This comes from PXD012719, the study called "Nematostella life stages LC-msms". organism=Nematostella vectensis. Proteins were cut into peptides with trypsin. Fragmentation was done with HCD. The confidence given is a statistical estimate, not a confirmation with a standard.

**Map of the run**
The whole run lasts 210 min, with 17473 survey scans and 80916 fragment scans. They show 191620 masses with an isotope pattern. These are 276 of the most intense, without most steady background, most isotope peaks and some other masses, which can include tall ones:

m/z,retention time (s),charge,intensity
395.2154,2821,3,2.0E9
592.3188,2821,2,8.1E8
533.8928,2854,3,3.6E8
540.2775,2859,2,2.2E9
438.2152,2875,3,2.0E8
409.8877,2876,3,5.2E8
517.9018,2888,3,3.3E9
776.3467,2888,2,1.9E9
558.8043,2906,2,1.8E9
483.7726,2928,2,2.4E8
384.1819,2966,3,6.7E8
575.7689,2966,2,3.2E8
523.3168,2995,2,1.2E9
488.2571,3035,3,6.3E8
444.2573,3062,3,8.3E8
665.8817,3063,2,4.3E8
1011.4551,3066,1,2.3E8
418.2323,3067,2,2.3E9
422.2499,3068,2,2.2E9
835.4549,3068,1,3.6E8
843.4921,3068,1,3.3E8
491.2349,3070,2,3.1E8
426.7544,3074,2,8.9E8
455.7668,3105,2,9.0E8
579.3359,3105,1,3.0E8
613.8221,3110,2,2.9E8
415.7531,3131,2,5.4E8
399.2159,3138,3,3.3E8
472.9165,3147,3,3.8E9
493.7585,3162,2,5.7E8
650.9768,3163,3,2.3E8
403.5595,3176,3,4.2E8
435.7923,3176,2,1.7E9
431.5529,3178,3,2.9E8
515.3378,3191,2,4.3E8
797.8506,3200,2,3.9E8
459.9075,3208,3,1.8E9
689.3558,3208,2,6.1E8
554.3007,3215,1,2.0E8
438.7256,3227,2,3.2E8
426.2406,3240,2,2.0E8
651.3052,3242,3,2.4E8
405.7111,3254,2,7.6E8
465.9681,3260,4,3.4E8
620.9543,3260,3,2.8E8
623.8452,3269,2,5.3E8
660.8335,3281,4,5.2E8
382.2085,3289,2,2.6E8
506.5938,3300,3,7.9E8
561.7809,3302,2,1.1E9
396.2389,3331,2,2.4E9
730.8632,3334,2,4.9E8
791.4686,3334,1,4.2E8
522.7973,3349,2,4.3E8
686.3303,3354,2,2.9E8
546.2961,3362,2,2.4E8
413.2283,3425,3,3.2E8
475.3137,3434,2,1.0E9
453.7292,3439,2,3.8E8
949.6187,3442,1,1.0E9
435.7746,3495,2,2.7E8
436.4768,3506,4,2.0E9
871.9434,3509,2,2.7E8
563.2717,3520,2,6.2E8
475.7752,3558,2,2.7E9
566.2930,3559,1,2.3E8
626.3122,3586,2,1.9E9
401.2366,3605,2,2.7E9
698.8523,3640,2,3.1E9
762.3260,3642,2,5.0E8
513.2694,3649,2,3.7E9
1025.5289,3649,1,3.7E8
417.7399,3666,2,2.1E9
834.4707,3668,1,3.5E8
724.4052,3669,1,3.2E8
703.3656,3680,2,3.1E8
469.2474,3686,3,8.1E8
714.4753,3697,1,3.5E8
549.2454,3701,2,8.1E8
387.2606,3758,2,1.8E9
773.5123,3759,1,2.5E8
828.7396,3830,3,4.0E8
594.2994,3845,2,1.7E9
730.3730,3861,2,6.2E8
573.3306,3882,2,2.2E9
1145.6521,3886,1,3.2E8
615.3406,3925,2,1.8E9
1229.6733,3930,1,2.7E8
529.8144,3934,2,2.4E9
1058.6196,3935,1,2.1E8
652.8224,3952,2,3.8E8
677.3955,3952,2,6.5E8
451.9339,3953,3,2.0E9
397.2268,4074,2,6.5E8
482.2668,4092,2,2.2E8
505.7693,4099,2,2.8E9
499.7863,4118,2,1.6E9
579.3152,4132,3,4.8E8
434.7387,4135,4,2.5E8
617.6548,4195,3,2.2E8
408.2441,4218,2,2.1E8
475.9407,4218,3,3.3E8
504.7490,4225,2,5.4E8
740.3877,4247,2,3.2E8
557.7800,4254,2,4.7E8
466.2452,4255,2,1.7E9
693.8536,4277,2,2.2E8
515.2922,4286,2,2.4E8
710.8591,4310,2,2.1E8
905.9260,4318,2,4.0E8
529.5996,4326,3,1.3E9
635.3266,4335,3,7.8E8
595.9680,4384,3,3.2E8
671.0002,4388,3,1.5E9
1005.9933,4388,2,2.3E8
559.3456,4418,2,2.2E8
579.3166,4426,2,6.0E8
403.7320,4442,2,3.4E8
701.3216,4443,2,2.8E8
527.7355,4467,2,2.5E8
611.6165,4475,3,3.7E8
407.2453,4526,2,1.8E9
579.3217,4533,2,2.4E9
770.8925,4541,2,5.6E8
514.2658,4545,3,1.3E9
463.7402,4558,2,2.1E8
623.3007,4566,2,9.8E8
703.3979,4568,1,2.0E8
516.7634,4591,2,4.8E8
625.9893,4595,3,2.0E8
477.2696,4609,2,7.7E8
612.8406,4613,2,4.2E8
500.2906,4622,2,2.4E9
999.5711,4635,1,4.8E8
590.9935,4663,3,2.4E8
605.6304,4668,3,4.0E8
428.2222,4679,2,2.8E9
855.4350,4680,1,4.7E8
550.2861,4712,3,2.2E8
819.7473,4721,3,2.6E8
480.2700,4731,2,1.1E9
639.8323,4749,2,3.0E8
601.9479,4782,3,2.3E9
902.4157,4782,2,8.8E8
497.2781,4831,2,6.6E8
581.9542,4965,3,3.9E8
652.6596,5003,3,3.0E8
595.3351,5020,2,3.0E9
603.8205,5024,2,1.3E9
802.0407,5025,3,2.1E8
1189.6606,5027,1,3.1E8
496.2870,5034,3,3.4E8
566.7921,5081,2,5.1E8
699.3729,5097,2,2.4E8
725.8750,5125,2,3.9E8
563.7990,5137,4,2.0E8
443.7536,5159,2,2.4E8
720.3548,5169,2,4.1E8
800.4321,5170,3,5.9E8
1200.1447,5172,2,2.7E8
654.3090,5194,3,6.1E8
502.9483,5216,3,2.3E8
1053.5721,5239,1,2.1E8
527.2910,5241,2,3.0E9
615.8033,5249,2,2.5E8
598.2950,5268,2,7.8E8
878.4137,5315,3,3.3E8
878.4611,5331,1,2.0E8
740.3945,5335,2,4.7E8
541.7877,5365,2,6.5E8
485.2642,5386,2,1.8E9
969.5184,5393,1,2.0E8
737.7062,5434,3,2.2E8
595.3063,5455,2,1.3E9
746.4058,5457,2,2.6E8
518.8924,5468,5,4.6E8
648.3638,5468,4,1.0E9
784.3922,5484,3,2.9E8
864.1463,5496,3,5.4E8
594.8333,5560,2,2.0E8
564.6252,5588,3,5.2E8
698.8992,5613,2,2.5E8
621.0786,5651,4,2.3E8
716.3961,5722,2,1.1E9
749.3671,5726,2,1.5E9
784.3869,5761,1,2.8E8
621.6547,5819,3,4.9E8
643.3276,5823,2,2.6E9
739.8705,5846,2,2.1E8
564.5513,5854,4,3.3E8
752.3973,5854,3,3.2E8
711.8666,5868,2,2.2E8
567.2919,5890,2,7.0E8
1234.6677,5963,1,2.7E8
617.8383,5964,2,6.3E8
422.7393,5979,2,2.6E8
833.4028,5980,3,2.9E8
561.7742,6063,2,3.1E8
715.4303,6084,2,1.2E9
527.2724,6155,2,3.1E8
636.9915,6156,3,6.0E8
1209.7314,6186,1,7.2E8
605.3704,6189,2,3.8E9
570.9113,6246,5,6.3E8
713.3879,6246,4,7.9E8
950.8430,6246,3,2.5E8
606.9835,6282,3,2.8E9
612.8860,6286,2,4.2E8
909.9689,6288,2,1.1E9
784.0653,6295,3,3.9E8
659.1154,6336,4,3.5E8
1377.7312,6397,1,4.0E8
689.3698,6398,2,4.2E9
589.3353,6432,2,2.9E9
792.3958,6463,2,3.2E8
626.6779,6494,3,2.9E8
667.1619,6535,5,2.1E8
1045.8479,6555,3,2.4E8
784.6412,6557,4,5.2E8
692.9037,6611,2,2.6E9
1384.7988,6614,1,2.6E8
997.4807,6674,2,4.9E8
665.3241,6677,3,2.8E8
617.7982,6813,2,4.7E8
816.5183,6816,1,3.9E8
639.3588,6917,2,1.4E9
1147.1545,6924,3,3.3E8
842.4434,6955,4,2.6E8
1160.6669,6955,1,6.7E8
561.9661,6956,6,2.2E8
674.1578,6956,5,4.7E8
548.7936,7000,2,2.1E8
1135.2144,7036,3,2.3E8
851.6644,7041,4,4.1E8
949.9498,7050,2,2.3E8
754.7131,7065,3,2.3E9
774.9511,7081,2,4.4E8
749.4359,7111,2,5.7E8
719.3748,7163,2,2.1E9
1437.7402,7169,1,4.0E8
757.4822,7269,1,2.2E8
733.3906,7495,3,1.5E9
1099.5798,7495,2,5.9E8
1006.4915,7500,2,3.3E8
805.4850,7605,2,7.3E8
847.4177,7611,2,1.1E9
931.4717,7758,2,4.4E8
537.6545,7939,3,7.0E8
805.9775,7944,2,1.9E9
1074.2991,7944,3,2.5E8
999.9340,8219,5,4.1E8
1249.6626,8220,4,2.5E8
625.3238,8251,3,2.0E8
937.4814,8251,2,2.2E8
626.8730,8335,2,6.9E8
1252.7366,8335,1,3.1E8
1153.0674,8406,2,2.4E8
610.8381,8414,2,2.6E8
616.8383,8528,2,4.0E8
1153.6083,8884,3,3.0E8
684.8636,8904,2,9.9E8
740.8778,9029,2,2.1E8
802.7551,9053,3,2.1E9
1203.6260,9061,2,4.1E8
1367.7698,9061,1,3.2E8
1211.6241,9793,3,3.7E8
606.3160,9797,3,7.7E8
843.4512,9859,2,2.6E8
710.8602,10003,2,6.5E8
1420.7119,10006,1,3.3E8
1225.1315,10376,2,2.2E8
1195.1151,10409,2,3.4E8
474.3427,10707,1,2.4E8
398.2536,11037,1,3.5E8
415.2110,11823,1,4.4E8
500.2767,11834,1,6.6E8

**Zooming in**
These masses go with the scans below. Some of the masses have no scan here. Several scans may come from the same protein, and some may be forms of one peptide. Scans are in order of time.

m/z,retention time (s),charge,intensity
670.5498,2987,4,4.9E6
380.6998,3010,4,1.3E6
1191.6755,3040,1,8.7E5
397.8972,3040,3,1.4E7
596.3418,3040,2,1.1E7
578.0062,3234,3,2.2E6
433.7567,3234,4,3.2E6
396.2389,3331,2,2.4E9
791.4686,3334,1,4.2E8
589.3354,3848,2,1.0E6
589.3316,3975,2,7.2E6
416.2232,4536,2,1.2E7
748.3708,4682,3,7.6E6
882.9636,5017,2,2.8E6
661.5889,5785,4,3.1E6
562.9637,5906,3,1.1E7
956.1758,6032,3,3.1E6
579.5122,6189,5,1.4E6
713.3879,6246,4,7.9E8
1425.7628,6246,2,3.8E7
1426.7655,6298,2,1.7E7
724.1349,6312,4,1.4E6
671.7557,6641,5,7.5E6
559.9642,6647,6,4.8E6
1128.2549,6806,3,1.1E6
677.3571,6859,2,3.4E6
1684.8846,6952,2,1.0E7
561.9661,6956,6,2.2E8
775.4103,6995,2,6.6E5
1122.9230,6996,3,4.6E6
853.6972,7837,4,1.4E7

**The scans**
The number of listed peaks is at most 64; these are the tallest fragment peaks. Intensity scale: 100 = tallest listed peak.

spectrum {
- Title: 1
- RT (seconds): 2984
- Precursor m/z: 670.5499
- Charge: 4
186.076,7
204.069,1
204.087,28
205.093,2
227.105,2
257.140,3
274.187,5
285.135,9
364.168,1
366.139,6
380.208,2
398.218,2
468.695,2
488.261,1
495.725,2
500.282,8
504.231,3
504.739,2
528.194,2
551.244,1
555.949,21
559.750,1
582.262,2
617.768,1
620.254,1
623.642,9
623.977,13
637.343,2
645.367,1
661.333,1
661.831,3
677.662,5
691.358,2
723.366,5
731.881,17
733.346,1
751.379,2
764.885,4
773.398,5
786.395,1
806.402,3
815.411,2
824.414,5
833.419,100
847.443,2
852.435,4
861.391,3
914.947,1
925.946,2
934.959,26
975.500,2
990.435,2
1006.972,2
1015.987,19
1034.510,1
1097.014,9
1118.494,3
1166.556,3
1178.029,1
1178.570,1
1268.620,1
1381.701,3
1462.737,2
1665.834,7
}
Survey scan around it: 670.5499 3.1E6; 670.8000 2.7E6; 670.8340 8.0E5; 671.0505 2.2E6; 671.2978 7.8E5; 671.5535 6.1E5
Assignment: HFIN[+1216.4229]VTNHPEVR
Probability correct: 0.90
Fragment matches:
ox HexNAc-H2O 186.076
ox HexNAc 204.087
a2 257.140
y2 274.187
b2 285.135
ox HexHexNAc 366.139
b3-H2O 380.208
b3 398.218
Y0+++ 488.261
y4 500.282
ox Hex2HexNAc 528.194
Y1+++ 555.949
Y2+++ 623.642
Y2+++ 13C 623.977
y5 637.343
Y3+++ 677.662
Y0++ 731.881
y6 751.379
Y1++ 833.419
y7 852.435
Y2++ 934.959
Y3++ 1015.987
Y4++ 1097.014
Y5++ 1178.029
Y1 1665.834

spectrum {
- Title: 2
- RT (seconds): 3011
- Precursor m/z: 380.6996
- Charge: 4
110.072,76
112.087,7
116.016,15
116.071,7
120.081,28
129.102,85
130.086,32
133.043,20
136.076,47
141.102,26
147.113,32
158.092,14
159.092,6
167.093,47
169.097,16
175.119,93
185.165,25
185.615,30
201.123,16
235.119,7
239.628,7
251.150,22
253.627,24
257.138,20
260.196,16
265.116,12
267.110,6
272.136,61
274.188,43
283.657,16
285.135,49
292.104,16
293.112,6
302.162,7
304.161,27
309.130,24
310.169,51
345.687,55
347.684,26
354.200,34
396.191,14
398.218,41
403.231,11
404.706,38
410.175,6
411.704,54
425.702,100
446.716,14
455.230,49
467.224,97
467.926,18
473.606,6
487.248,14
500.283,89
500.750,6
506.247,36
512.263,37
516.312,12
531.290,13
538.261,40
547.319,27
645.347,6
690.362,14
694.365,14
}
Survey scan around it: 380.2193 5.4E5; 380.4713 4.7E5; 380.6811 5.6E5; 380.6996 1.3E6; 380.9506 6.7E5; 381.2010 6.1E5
Assignment: HFINVTNH[+57.0215]PEVR
Probability correct: 0.75
Fragment matches:
imm(H) 110.072
imm(R-NH3) 112.087
imm(F) 120.081
y1-NH3 158.092
y1 175.119
a2 257.138
y2 274.188
b2 285.135
y5++ 347.684
y6-NH3++ 396.191
b3 398.218
y3 403.231
y6++ 404.706
internal TNH[+57.0215] 410.175
y7-NH3++ 446.716
y7++ 455.230
y4 500.283
b4 512.263
y5 694.365

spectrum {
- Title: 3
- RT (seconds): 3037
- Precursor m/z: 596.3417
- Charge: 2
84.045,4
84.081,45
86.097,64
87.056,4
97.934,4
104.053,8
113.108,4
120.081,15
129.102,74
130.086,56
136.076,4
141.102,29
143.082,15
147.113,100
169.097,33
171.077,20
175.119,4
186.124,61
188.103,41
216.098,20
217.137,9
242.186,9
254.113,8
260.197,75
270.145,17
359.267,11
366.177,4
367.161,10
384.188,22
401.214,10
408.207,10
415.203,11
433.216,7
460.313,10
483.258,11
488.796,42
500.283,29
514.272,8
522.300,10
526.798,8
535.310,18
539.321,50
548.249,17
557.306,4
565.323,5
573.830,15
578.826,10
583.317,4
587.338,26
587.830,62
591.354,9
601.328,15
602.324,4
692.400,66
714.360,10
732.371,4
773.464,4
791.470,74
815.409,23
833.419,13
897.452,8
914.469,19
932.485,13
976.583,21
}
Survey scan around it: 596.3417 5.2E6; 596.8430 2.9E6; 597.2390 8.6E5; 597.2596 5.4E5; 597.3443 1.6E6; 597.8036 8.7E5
Assignment: NTK[+57.0215]VTMTVLK
Probability correct: 0.90
Fragment matches:
imm(K-NH3) 84.081
imm(L/I) 86.097
a1 87.056
imm(M) 104.053
y1-H2O 129.102
y1-NH3 130.086
y1 147.113
a2 188.103
b2 216.098
y2-H2O 242.186
y2 260.197
y3 359.267
b3-NH3 384.188
b3 401.214
b7-H2O++ 408.207
y4 460.313
b4-NH3 483.258
y8++ 488.796
b4 500.283
y9++ 539.321
b5-H2O 583.317
precursor-H2O++ 587.338
precursor-NH3++ 587.830
y5 591.354
b5 601.328
y6 692.400
b6-H2O 714.360
b6 732.371
y7-H2O 773.464
y7 791.470
b7-H2O 815.409
b7 833.419
b8-H2O 914.469
b8 932.485
y8 976.583

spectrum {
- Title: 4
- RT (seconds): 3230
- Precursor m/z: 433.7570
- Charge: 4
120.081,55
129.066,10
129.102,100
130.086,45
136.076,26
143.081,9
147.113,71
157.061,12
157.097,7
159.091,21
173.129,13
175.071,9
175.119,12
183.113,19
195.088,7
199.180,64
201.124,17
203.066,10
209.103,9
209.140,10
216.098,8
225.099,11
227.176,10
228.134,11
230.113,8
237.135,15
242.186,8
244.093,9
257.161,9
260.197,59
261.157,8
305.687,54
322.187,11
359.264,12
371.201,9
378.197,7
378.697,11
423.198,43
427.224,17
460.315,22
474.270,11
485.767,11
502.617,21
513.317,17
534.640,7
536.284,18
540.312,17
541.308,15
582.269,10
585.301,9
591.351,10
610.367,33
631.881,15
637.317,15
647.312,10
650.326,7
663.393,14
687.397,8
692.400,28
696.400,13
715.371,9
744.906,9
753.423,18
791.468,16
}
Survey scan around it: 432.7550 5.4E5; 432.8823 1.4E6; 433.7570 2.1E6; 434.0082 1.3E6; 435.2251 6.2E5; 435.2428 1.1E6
Relative to scan 3, the neutral mass is about 540.33 Da heavier. Recurring here: that scan's y1, y2, y3, y4, y5, y6 and y7.
Assignment: LINEKNTKVTMTVLK
Probability correct: 0.99
Fragment matches:
y1-H2O 129.102
y1-NH3 130.086
y1 147.113
a2 199.180
b2 227.176
y2-H2O 242.186
y2 260.197
y3 359.264
y4 460.315
y13+++ 502.617
y14+++ 540.312
y5 591.351
y11++ 631.881
y12-H2O++ 687.397
y6 692.400
y12++ 696.400
y13-NH3++ 744.906
y13++ 753.423
y7 791.468
Likely co-fragmented peptide: AHIMEIQVNGGK/3 at m/z 432.90, with b2 209.103, y3 261.157, b3 322.187, y5 474.270, b5 582.269

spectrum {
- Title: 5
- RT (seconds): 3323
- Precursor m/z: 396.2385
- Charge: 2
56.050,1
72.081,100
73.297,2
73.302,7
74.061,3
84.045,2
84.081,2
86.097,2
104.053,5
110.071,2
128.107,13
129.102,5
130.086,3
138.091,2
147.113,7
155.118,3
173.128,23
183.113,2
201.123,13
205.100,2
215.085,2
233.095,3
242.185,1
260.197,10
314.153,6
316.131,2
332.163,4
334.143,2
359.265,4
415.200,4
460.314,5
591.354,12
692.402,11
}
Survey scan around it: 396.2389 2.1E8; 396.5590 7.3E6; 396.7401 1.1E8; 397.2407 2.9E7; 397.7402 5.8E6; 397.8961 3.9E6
Against scan 3, the neutral mass is about 400.21 Da lighter. The peaks in common include that scan's y1, y2, y3, y4, y5 and y6. Shifted by that mass: that scan's b5 to 201.123 (b2 here), b6 to 332.163 (b3 here).
Assignment: VTMTVLK
Probability correct: 0.99
Fragment matches:
imm(V) 72.081
imm(T) 74.061
imm(K-NH3) 84.081
imm(L/I) 86.097
imm(M) 104.053
y1-H2O 129.102
y1-NH3 130.086
y1 147.113
a2 173.128
b2-H2O 183.113
b2 201.123
internal TM-CO 205.100
internal TM-H2O 215.085
internal TM 233.095
y2-H2O 242.185
y2 260.197
b3-H2O 314.153
internal TMT-H2O 316.131
b3 332.163
internal TMT 334.143
y3 359.265
b4-H2O 415.200
y4 460.314
y5 591.354
y6 692.402

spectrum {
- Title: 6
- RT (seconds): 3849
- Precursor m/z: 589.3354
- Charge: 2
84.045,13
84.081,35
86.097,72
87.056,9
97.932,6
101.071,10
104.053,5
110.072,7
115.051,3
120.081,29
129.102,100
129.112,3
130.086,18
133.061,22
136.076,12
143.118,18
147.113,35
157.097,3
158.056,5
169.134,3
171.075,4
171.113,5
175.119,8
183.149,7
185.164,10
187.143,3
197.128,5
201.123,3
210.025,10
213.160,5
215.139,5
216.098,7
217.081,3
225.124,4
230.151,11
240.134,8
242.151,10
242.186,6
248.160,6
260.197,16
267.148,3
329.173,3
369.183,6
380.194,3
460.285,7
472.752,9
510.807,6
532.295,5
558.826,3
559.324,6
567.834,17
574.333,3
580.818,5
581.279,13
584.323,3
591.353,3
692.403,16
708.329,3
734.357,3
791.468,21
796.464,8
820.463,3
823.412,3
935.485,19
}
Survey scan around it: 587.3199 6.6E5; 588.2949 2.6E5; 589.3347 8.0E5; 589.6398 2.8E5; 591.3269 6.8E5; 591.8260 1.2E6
Against scan 3, this peptide measures about 14.01 Da lighter. Shared peaks include that scan's y1, y2, y5, y6 and y7.
Assignment: [+43.0058]-NTKVTMTVLK
Probability correct: 0.90
Fragment matches:
imm(K-NH3) 84.081
imm(L/I) 86.097
imm(N) 87.056
imm(M) 104.053
y1-H2O 129.102
y1-NH3 130.086
y1 147.113
b1 158.056
y2-H2O 242.186
y2 260.197
y8++ 460.285
y9++ 510.807
precursor-NH3++ 580.818
y5 591.353
y6 692.403
y7 791.468

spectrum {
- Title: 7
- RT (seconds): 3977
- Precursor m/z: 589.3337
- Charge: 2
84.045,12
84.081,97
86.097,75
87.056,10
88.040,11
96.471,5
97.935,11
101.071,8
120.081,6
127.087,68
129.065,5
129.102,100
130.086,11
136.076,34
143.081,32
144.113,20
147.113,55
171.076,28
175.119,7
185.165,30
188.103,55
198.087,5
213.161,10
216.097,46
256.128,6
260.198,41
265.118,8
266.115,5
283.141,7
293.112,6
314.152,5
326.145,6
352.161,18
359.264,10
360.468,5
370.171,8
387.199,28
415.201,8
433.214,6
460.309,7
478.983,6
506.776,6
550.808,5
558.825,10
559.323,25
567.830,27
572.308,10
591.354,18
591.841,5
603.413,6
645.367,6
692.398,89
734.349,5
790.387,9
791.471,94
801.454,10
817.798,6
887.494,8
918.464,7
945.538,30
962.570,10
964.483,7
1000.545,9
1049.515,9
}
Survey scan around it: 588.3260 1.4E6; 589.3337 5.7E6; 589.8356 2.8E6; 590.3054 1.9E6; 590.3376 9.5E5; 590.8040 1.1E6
Same precursor as scan 6, but 2 min later. A modification may sit on another residue here, which would move the fragments between the two sites. The peaks in common include scan 6's y1, y2, y5, y6 and y7.
Assignment: NTK[+43.0058]VTMTVLK
Probability correct: 0.90
Fragment matches:
imm(K-NH3) 84.081
imm(L/I) 86.097
a1 87.056
y1-H2O 129.102
y1-NH3 130.086
y1 147.113
internal VL-CO 185.165
a2 188.103
b2-H2O 198.087
internal VL 213.161
b2 216.097
y2 260.198
y3 359.264
b3-NH3 370.171
b3 387.199
internal VTMT 433.214
y4 460.309
y5 591.354
y6 692.398
y7 791.471
b8 918.464
y8-NH3 945.538
y8 962.570

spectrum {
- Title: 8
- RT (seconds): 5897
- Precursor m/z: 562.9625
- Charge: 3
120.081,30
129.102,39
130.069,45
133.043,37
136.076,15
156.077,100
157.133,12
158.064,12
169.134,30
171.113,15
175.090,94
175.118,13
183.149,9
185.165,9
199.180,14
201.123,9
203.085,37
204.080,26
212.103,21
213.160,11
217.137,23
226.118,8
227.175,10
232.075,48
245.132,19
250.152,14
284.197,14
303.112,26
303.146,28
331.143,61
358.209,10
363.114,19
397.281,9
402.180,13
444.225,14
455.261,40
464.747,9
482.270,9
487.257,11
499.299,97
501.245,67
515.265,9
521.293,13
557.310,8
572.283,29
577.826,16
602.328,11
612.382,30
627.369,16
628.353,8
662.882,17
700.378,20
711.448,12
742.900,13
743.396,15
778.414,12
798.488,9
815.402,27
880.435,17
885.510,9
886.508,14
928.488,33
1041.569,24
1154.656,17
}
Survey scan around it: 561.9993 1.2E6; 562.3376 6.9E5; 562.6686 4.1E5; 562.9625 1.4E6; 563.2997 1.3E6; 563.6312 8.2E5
Assignment: MAC[+57.0215]AVLLLDKAPTFH
Probability correct: 0.99
Fragment matches:
imm(F) 120.081
imm(C(cam)) 133.043
y1 156.077
internal AV 171.113
a2 175.090
internal VL-CO 185.165
internal LL-CO 199.180
b2 203.085
internal AC[+57.0215]-CO 204.080
internal VL 213.160
internal LL 227.175
internal AC[+57.0215] 232.075
internal AVL 284.197
internal AC[+57.0215]A 303.112
y2 303.146
internal C[+57.0215]AV 331.143
b3 363.114
internal AVLL 397.281
internal AC[+57.0215]AV 402.180
internal C[+57.0215]AVL 444.225
y8++ 464.747
y4 501.245
y9++ 521.293
y5 572.283
y10++ 577.826
y11++ 627.369
y12++ 662.882
y6 700.378
y13++ 742.900
y13++ 13C 743.396
y14++ 778.414
y7 815.402
y8 928.488
y9 1041.569
y10 1154.656

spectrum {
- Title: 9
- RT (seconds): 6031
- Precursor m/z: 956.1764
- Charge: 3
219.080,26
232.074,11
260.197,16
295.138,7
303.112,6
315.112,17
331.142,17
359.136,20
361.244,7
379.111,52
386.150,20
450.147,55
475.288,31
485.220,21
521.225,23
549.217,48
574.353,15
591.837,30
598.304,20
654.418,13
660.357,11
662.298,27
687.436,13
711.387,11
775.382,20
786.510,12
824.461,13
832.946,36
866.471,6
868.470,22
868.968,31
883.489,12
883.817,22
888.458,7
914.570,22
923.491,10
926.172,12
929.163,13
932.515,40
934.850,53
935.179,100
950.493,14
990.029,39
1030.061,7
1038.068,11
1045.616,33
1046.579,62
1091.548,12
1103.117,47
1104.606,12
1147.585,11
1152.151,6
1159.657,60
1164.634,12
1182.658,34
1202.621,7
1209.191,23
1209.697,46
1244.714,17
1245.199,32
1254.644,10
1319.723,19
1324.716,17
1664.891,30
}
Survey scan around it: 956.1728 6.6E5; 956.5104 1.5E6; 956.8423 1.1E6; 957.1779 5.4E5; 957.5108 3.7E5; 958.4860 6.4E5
Assignment: unknown

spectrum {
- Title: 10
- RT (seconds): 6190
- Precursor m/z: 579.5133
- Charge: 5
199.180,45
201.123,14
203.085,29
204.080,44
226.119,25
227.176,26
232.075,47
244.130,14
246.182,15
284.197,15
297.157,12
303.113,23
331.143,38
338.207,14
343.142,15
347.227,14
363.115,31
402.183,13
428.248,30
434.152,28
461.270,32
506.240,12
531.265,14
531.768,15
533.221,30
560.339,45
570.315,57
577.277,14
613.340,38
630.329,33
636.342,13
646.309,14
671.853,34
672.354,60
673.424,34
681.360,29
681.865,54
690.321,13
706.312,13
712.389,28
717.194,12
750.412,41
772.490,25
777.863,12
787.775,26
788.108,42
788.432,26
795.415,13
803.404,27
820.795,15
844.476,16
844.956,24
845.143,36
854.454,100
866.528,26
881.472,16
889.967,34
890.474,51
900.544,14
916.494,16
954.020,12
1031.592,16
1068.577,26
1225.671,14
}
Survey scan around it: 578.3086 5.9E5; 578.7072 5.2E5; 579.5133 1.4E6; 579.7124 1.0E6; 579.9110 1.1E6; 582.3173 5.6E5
Assignment: MAC[+57.0215]AVLLLDKAPTFHH[+57.0215]MQVLVNTVK
Probability correct: 0.90
Fragment matches:
internal LL-CO 199.180
internal TV 201.123
b2 203.085
internal AC[+57.0215]-CO 204.080
internal LL 227.176
internal AC[+57.0215] 232.075
internal DK 244.130
y2 246.182
internal AVL 284.197
internal AC[+57.0215]A 303.113
internal C[+57.0215]AV 331.143
y3 347.227
b3 363.115
internal AC[+57.0215]AV 402.183
internal LDKA 428.248
b4 434.152
y4 461.270
b5 533.221
y5 560.339
y10++ 613.340
y16+++ 636.342
b6 646.309
y6 673.424
y11++ 681.865
y18+++ 712.389
y7 772.490
y20+++ 787.775
y20+++ 13C 788.108
y21+++ 820.795
y22+++ 844.476
y14++ 854.454
y15++ 889.967
y15++ 13C 890.474
y8 900.544
y16++ 954.020
y9 1031.592
y10 1225.671

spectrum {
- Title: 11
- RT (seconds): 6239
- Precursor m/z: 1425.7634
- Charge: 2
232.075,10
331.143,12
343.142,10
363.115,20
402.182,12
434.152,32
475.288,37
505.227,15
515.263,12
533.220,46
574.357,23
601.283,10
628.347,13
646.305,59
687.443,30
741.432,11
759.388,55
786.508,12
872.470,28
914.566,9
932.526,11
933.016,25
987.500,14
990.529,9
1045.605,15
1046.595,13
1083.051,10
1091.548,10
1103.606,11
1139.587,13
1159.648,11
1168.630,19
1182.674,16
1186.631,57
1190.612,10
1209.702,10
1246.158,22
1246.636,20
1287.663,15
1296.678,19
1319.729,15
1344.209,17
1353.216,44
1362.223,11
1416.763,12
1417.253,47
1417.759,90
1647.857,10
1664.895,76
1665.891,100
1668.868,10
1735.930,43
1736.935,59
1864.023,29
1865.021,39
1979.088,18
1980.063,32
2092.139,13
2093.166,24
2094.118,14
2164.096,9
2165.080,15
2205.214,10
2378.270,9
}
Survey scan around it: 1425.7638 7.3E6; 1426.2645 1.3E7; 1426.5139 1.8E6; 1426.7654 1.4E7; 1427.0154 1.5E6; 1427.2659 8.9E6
Assignment: no confident match

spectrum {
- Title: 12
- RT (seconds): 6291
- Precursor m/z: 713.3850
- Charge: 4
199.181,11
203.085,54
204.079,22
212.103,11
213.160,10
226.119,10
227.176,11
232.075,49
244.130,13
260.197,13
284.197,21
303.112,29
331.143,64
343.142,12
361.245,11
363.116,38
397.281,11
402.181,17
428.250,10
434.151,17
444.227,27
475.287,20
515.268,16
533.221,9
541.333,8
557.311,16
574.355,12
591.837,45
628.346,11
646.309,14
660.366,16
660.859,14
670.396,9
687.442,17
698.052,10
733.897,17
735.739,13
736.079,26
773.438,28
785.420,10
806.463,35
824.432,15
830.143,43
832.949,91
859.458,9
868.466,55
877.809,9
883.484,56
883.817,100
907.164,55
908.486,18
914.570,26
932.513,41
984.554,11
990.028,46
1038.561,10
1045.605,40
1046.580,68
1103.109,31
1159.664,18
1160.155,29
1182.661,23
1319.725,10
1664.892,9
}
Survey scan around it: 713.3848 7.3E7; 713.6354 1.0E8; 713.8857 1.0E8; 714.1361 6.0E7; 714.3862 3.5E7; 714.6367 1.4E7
Assignment: no reliable match

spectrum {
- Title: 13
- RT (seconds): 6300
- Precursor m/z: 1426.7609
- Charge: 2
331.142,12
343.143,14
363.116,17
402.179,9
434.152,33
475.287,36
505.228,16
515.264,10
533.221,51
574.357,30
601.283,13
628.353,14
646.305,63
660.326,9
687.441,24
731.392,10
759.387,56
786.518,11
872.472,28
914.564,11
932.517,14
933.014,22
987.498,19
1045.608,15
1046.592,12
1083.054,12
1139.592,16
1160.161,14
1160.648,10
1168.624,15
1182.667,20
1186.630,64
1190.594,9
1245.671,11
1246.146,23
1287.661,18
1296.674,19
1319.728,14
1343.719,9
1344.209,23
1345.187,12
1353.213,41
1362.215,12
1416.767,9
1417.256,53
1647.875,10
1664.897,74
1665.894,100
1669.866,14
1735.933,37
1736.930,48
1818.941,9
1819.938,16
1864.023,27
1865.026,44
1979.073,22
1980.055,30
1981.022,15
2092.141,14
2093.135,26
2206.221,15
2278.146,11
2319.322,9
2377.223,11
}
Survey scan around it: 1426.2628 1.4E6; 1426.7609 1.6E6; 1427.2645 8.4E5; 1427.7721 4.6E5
Compared with scan 10, this peptide measures about 41.02 Da lighter. Recurring here: scan 10's b3, b4, b5 and b6.
Assignment: MAC[+57.0215]AVLLLDKAPTFHHM[+15.9949]QVLVNTVK
Probability correct: 0.90
Fragment matches:
internal C[+57.0215]AV 331.142
b3 363.116
internal AC[+57.0215]AV 402.179
b4 434.152
a5 505.228
b5 533.221
b6 646.305
a7 731.392
b7 759.387
b8 872.472
b9 987.498
y20++ 1160.648
b11-H2O 1168.624
b11 1186.630
b24-NH3++ 1345.187
y17 1981.022

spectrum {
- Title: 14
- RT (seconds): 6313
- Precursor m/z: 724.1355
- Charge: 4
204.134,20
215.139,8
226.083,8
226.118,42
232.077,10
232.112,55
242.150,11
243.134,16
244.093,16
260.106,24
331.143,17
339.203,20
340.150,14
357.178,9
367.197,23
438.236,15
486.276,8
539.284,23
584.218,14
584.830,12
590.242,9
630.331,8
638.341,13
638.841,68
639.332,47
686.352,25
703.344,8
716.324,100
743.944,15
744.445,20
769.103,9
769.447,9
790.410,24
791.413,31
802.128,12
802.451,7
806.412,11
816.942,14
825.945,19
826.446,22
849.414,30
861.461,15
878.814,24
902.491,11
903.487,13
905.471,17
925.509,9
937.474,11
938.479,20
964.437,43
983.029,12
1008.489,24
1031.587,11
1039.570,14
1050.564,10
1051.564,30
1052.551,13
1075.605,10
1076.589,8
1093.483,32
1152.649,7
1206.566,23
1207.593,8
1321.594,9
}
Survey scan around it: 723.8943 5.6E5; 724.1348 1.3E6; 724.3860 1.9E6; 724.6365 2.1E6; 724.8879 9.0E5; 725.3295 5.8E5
Assignment: unassigned

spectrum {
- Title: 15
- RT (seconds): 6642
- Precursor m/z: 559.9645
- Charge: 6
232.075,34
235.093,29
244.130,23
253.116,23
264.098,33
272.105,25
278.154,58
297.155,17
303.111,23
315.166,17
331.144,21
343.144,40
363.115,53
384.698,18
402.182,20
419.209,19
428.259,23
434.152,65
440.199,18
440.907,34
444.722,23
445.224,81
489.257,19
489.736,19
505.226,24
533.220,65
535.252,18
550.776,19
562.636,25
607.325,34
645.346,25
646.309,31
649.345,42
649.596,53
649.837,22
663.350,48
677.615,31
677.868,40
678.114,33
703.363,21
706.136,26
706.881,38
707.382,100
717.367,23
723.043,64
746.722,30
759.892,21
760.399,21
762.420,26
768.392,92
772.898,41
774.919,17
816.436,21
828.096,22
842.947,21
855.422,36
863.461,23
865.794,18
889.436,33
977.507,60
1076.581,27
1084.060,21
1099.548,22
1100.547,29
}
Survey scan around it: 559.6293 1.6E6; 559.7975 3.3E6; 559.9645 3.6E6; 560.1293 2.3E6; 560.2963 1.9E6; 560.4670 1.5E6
Assignment: MAC[+57.0215]AVLLLDKAPTFHHMQVLVNTVKQEMK as its M+2 isotope
Probability correct: 0.99
Fragment matches:
y2 278.154
internal AC[+57.0215]A 303.111
internal DKA 315.166
internal C[+57.0215]AV 331.144
b3 363.115
internal AC[+57.0215]AV 402.182
b4 434.152
y8++ 489.257
a5 505.226
b5 533.220
y4 535.252
b6 646.309
y5 663.350
y18+++ 723.043
y19+++ 746.722
y6 762.420
y14++ 842.947
y7 863.461
y8 977.507
y9 1076.581
y18++ 1084.060

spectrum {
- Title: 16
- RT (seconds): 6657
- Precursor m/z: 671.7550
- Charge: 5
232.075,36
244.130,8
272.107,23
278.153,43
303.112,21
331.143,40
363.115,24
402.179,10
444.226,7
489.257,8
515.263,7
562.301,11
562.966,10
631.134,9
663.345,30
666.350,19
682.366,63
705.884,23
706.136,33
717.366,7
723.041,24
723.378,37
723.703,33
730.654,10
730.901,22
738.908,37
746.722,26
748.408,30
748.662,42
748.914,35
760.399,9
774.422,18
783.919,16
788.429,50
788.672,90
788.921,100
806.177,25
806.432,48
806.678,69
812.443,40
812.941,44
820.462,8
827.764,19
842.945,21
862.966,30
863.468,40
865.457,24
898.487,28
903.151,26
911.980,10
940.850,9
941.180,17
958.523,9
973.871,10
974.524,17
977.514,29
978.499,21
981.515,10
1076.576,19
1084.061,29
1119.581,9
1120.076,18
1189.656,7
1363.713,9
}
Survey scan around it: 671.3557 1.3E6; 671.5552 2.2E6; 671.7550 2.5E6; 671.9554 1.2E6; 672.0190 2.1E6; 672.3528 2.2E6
Assignment: MAC[+57.0215]AVLLLDKAPTFHHMQVLVNTVKQEMK as its M+2 isotope
Probability correct: 0.99
Fragment matches:
y2 278.153
internal AC[+57.0215]A 303.112
internal C[+57.0215]AV 331.143
b3 363.115
internal AC[+57.0215]AV 402.179
internal C[+57.0215]AVL 444.226
y8++ 489.257
y14+++ 562.301
y5 663.345
y18+++ 723.041
y18+++ 13C 723.378
y19+++ 746.722
y13++ 774.422
y21+++ 827.764
y14++ 842.945
y7 863.468
y22+++ 865.457
y23+++ 903.151
y24+++ 940.850
y24+++ 13C 941.180
y25+++ 973.871
y8 977.514
y9 1076.576
y18++ 1084.061
y19++ 1119.581
y19++ 13C 1120.076
y10 1189.656

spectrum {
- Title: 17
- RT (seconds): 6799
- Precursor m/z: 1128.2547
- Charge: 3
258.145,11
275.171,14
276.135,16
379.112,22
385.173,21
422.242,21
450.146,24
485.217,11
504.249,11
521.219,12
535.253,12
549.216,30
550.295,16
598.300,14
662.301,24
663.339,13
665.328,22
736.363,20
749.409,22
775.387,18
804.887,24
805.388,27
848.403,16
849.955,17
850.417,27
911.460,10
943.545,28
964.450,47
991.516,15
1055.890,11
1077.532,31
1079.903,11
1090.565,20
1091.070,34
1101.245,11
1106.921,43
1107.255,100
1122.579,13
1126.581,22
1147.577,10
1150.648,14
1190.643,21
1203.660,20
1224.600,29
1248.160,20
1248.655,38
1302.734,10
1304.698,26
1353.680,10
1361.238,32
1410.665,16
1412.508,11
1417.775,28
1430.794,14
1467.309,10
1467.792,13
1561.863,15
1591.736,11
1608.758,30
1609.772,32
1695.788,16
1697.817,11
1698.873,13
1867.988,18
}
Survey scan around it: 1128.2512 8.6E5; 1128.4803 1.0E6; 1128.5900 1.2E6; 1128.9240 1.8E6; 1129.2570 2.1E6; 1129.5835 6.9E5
Assignment: M[+15.9949]AC[+57.0215]AVLLLDKAPTFHHMQVLVNTVK[+14.0157]QEMK
Probability correct: 0.70
Fragment matches:
b3 379.112
b4 450.146
b5-CH4SO 485.217
a5 521.219
y4 535.253
b5 549.216
b6-CH4SO 598.300
b6 662.301
b7 775.387
y14++ 849.955
b16++ 911.460
y8 991.516
b19++ 1090.565
y18++ 1091.070
precursor-CH4SO+++ 1106.921
precursor-CH4SO+++ 13C 1107.255
precursor-NH3+++ 1122.579
y19++ 1126.581
y20++ 1190.643
y10 1203.660
y21++ 1248.160
y21++ 13C 1248.655
y11 1302.734
y22++ 1304.698
b24++ 1353.680
y23++ 1361.238
y24++ 1417.775
y12 1430.794
y25++ 1467.309
y13 1561.863
y14 1698.873

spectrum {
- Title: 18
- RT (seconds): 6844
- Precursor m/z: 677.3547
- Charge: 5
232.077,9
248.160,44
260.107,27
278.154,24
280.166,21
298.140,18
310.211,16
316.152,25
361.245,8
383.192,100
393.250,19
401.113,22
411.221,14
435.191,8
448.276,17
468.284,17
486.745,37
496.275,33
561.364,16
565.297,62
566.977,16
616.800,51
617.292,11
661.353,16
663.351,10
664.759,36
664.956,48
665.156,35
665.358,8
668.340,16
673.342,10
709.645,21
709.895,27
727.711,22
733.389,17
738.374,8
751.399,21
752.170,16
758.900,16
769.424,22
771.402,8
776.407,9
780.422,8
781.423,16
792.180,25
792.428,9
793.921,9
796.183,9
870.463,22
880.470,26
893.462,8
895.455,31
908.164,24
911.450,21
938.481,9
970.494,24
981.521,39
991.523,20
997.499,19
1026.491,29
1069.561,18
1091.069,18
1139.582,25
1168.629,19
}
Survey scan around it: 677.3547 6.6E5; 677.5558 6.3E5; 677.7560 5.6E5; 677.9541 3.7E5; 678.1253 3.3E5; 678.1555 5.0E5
Assignment: unknown

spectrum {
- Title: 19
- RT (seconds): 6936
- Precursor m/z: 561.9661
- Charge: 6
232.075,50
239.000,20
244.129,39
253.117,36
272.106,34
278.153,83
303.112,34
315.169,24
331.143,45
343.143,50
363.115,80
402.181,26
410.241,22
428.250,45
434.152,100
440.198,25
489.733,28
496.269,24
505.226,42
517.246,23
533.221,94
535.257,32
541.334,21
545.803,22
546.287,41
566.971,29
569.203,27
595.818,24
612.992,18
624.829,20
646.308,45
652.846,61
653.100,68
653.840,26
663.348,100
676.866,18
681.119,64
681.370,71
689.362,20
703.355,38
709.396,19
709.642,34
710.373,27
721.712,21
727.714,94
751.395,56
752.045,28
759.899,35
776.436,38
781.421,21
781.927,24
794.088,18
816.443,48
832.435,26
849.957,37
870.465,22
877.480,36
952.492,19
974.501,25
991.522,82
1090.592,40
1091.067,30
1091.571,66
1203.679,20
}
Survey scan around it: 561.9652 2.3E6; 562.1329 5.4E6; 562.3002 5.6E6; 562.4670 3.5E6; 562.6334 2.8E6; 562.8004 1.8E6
Relative to scan 10, the neutral mass is about 473.22 Da heavier. The peaks in common include that scan's b3, b4, b5 and b6. Moved by the same mass, divided by the ion's charge: that scan's y10++ to 849.957 (y14++ here), y14++ to 1091.067 (y18++ here), y16+++ to 794.088 (y20+++ here).
Assignment: MAC[+57.0215]AVLLLDKAPTFHHMQVLVNTVK[+14.0157]QEMK
Probability correct: 0.60
Fragment matches:
internal AC[+57.0215] 232.075
internal DK 244.129
y2 278.153
internal AC[+57.0215]A 303.112
internal DKA 315.169
internal C[+57.0215]AV 331.143
b3 363.115
internal AC[+57.0215]AV 402.181
internal LDKA 428.250
b4 434.152
y8++ 496.269
a5 505.226
y4-H2O 517.246
b5 533.221
y4 535.257
y9++ 545.803
y14+++ 566.971
b6 646.308
y18+++ 727.714
y19+++ 751.395
y6 776.436
y13++ 781.421
y13++ 13C 781.927
y20+++ 794.088
y21+++ 832.435
y14++ 849.957
y7 877.480
y8-NH3 974.501
y8 991.522
y9 1090.592
y18++ 1091.067
y18++ 13C 1091.571
y10 1203.679

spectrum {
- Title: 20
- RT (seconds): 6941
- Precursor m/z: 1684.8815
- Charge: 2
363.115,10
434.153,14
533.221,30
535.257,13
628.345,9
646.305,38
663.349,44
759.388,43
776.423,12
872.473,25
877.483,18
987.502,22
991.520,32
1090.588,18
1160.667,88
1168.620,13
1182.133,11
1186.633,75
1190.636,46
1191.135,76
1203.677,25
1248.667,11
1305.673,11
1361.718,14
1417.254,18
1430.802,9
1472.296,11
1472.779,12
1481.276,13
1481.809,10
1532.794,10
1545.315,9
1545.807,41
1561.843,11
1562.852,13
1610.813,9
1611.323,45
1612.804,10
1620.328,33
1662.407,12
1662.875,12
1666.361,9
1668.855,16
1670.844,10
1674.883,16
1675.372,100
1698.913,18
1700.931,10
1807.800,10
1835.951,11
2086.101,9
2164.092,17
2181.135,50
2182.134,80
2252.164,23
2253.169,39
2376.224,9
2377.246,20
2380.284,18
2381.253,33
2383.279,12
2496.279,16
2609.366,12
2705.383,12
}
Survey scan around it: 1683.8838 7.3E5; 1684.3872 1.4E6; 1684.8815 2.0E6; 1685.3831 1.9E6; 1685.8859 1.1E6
Compared with scan 13, the neutral mass is about 516.24 Da heavier. Shared peaks include that scan's b3, b4, b5, b6, b7, b8, b9 and b11.
Assignment: MAC[+57.0215]AVLLLDKAPTFHHM[+15.9949]QVLVNTVKQEMK
Probability correct: 0.90
Fragment matches:
b3 363.115
b4 434.153
b5 533.221
y4 535.257
b6 646.305
y5 663.349
b7 759.388
b8 872.473
b9 987.502
b11-H2O 1168.620
b11 1186.633
y22++ 1305.673
b26-H2O++ 1472.779
y13-H2O 1545.807
b15 1668.855

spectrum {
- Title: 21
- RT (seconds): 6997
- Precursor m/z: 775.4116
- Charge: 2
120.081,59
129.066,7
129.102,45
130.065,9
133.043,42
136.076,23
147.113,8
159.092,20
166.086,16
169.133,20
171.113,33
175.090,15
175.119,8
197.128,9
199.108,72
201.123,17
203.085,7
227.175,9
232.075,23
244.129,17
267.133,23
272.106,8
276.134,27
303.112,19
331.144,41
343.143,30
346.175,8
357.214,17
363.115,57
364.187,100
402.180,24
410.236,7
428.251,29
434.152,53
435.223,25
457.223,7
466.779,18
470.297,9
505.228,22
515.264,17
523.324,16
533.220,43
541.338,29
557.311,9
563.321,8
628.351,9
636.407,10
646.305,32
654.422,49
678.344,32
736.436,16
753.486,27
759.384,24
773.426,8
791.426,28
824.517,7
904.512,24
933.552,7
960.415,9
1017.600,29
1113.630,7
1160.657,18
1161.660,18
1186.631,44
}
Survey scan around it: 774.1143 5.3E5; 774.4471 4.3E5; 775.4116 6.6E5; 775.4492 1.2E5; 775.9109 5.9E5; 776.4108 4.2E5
Against scan 8, the neutral mass is about 137.06 Da lighter. Recurring here: that scan's b2 and b3. Shifted by that mass: that scan's y2 to 166.086 (y1 here), y4 to 364.187 (y3 here), y5 to 435.223 (y4 here), y6 to 563.321 (y5 here), y7 to 678.344 (y6 here).
Assignment: MAC[+57.0215]AVLLLDKAPTF
Probability correct: 0.99
Fragment matches:
imm(F) 120.081
imm(C(cam)) 133.043
y1 166.086
internal AV 171.113
a2 175.090
internal PT 199.108
b2 203.085
internal LL 227.175
internal AC[+57.0215] 232.075
internal DK 244.129
y2 267.133
internal AC[+57.0215]A 303.112
internal C[+57.0215]AV 331.144
y3-H2O 346.175
internal LDK 357.214
b3 363.115
y3 364.187
internal AC[+57.0215]AV 402.180
internal LDKA 428.251
b4 434.152
y4 435.223
internal LLDK 470.297
a5 505.228
b5 533.220
y5 563.321
b6 646.305
y6 678.344
b7 759.384
y7 791.426
y8 904.512
y9 1017.600
b11 1186.631

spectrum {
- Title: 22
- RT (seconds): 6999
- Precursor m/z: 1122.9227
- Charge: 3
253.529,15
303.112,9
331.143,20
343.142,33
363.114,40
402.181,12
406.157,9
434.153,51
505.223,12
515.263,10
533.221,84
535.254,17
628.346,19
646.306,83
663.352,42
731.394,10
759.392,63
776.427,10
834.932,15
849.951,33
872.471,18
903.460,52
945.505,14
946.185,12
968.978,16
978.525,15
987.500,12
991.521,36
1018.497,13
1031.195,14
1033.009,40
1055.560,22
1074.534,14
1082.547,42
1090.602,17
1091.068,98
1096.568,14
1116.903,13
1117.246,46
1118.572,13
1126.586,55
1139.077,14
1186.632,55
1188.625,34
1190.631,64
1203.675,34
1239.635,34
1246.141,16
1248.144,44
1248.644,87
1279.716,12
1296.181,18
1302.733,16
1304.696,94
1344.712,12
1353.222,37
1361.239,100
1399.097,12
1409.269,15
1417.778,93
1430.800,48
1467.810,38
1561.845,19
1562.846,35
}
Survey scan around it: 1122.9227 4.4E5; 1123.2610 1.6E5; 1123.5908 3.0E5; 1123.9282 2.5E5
Against scan 20, this peptide measures about 2.00 Da lighter. Shared peaks include that scan's b4, b5, b6, b7, b8, b9, b11 and y4. Shifted by that mass, divided by the ion's charge: that scan's y22++ to 1304.696.
Assignment: MAC[+57.0215]AVLLLDKAPTFHHMQVLVNTVK[+14.0157]QEMK
Probability correct: 0.60
Fragment matches:
internal AC[+57.0215]A 303.112
internal C[+57.0215]AV 331.143
b3 363.114
internal AC[+57.0215]AV 402.181
a4 406.157
b4 434.153
a5 505.223
b5 533.221
y4 535.254
b6 646.306
a7 731.394
b7 759.392
y6 776.427
b15++ 834.932
y14++ 849.951
b8 872.471
b16++ 903.460
b17++ 968.978
b9 987.500
y8 991.521
b18++ 1033.009
y27+++ 1055.560
b19++ 1082.547
y9 1090.602
y18++ 1091.068
precursor-H2O+++ 1116.903
precursor-NH3+++ 1117.246
y19++ 1126.586
b20++ 1139.077
b11 1186.632
b21++ 1188.625
y20++ 1190.631
y10 1203.675
y21-NH3++ 1239.635
y21++ 1248.144
y21++ 13C 1248.644
b23++ 1296.181
y11 1302.733
y22++ 1304.696
y23++ 1361.239
y24-NH3++ 1409.269
y24++ 1417.778
y12 1430.800
y13 1561.845
y13 13C 1562.846

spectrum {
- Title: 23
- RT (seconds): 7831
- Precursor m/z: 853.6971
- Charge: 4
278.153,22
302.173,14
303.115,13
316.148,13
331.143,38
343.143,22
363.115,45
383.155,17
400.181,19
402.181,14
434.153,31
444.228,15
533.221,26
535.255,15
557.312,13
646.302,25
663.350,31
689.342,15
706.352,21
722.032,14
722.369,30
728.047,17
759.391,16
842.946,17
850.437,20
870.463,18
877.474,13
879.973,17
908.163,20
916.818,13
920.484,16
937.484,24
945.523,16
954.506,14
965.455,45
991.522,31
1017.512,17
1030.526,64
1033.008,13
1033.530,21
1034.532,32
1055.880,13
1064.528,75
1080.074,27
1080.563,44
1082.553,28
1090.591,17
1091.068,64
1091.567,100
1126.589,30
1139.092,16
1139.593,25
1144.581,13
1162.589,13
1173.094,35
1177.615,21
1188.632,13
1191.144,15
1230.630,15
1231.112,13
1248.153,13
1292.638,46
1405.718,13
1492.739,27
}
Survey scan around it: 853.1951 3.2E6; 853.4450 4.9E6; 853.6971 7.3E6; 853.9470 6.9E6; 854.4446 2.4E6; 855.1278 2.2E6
Assignment: MAC[+57.0215]AVLLLDK[+43.0058]APTFHHM[+15.9949]QVLVNTVKQEMK
Probability correct: 0.15
Next best: MAC[+57.0215]AVLLLDK[+43.0058]AP[+15.9949]TFHHMQVLVNTVKQEMK (0.05)
Fragment matches, taking the likeliest candidate:
y2 278.153
b3 363.115
b4 434.153
b5 533.221
y4 535.255
b6 646.302
y5 663.350
b7 759.391
b22+++ 850.437
y17-H2O++ 1034.532

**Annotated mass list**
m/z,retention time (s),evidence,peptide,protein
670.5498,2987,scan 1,HFIN[+1216.4229]VTNHPEVR,Vitellogenin (A7S177)
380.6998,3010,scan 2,HFINVTNH[+57.0215]PEVR (uncertain),"Vitellogenin (A7S177), if the peptide is right"
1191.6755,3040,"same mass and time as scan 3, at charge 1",NTK[+57.0215]VTMTVLK,Vitellogenin (A7S177)
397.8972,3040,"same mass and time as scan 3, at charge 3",NTK[+57.0215]VTMTVLK,Vitellogenin (A7S177)
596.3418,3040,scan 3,NTK[+57.0215]VTMTVLK,Vitellogenin (A7S177)
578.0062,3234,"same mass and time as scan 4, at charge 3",LINEKNTKVTMTVLK,Vitellogenin (A7S177)
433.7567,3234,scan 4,LINEKNTKVTMTVLK,Vitellogenin (A7S177)
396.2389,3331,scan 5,VTMTVLK,Vitellogenin (A7S177)
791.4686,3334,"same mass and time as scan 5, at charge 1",VTMTVLK,Vitellogenin (A7S177)
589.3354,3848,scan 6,[+43.0058]-NTKVTMTVLK,Vitellogenin (A7S177)
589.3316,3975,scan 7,NTK[+43.0058]VTMTVLK,Vitellogenin (A7S177)
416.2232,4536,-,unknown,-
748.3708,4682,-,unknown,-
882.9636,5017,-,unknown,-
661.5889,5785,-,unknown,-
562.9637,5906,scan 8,MAC[+57.0215]AVLLLDKAPTFH,Vitellogenin (A7S177)
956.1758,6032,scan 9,unknown,-
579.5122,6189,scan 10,MAC[+57.0215]AVLLLDKAPTFHH[+57.0215]MQVLVNTVK,Vitellogenin (A7S177)
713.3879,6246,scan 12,unknown,-
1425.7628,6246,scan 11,unknown,-
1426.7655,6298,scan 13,MAC[+57.0215]AVLLLDKAPTFHHM[+15.9949]QVLVNTVK,Vitellogenin (A7S177)
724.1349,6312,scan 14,unknown,-
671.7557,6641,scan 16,MAC[+57.0215]AVLLLDKAPTFHHMQVLVNTVKQEMK as its M+2 isotope,Vitellogenin (A7S177)
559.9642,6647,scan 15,MAC[+57.0215]AVLLLDKAPTFHHMQVLVNTVKQEMK as its M+2 isotope,Vitellogenin (A7S177)
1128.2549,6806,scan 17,M[+15.9949]AC[+57.0215]AVLLLDKAPTFHHMQVLVNTVK[+14.0157]QEMK (uncertain),"Vitellogenin (A7S177), if the peptide is right"
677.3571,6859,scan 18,unknown,-
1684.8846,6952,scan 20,MAC[+57.0215]AVLLLDKAPTFHHM[+15.9949]QVLVNTVKQEMK,Vitellogenin (A7S177)
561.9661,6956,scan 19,MAC[+57.0215]AVLLLDKAPTFHHMQVLVNTVK[+14.0157]QEMK (uncertain),"Vitellogenin (A7S177), if the peptide is right"
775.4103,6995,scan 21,MAC[+57.0215]AVLLLDKAPTF,Vitellogenin (A7S177)
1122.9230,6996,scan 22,MAC[+57.0215]AVLLLDKAPTFHHMQVLVNTVK[+14.0157]QEMK (uncertain),"Vitellogenin (A7S177), if the peptide is right"
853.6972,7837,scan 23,MAC[+57.0215]AVLLLDK[+43.0058]APTFHHM[+15.9949]QVLVNTVKQEMK (only a guess),"Vitellogenin (A7S177), if the peptide is right"

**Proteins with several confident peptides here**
- Scans 1, 3, 4, 5, 6, 7, 8, 10, 13, 15, 16, 20 and 21: 8 peptides of Vitellogenin (NEMVEDRAFT_v1g205229, A7S177). These scans cover residues 605-660 of its 1488 residues. Scans 2, 17, 19, 22 and 23 may belong here too.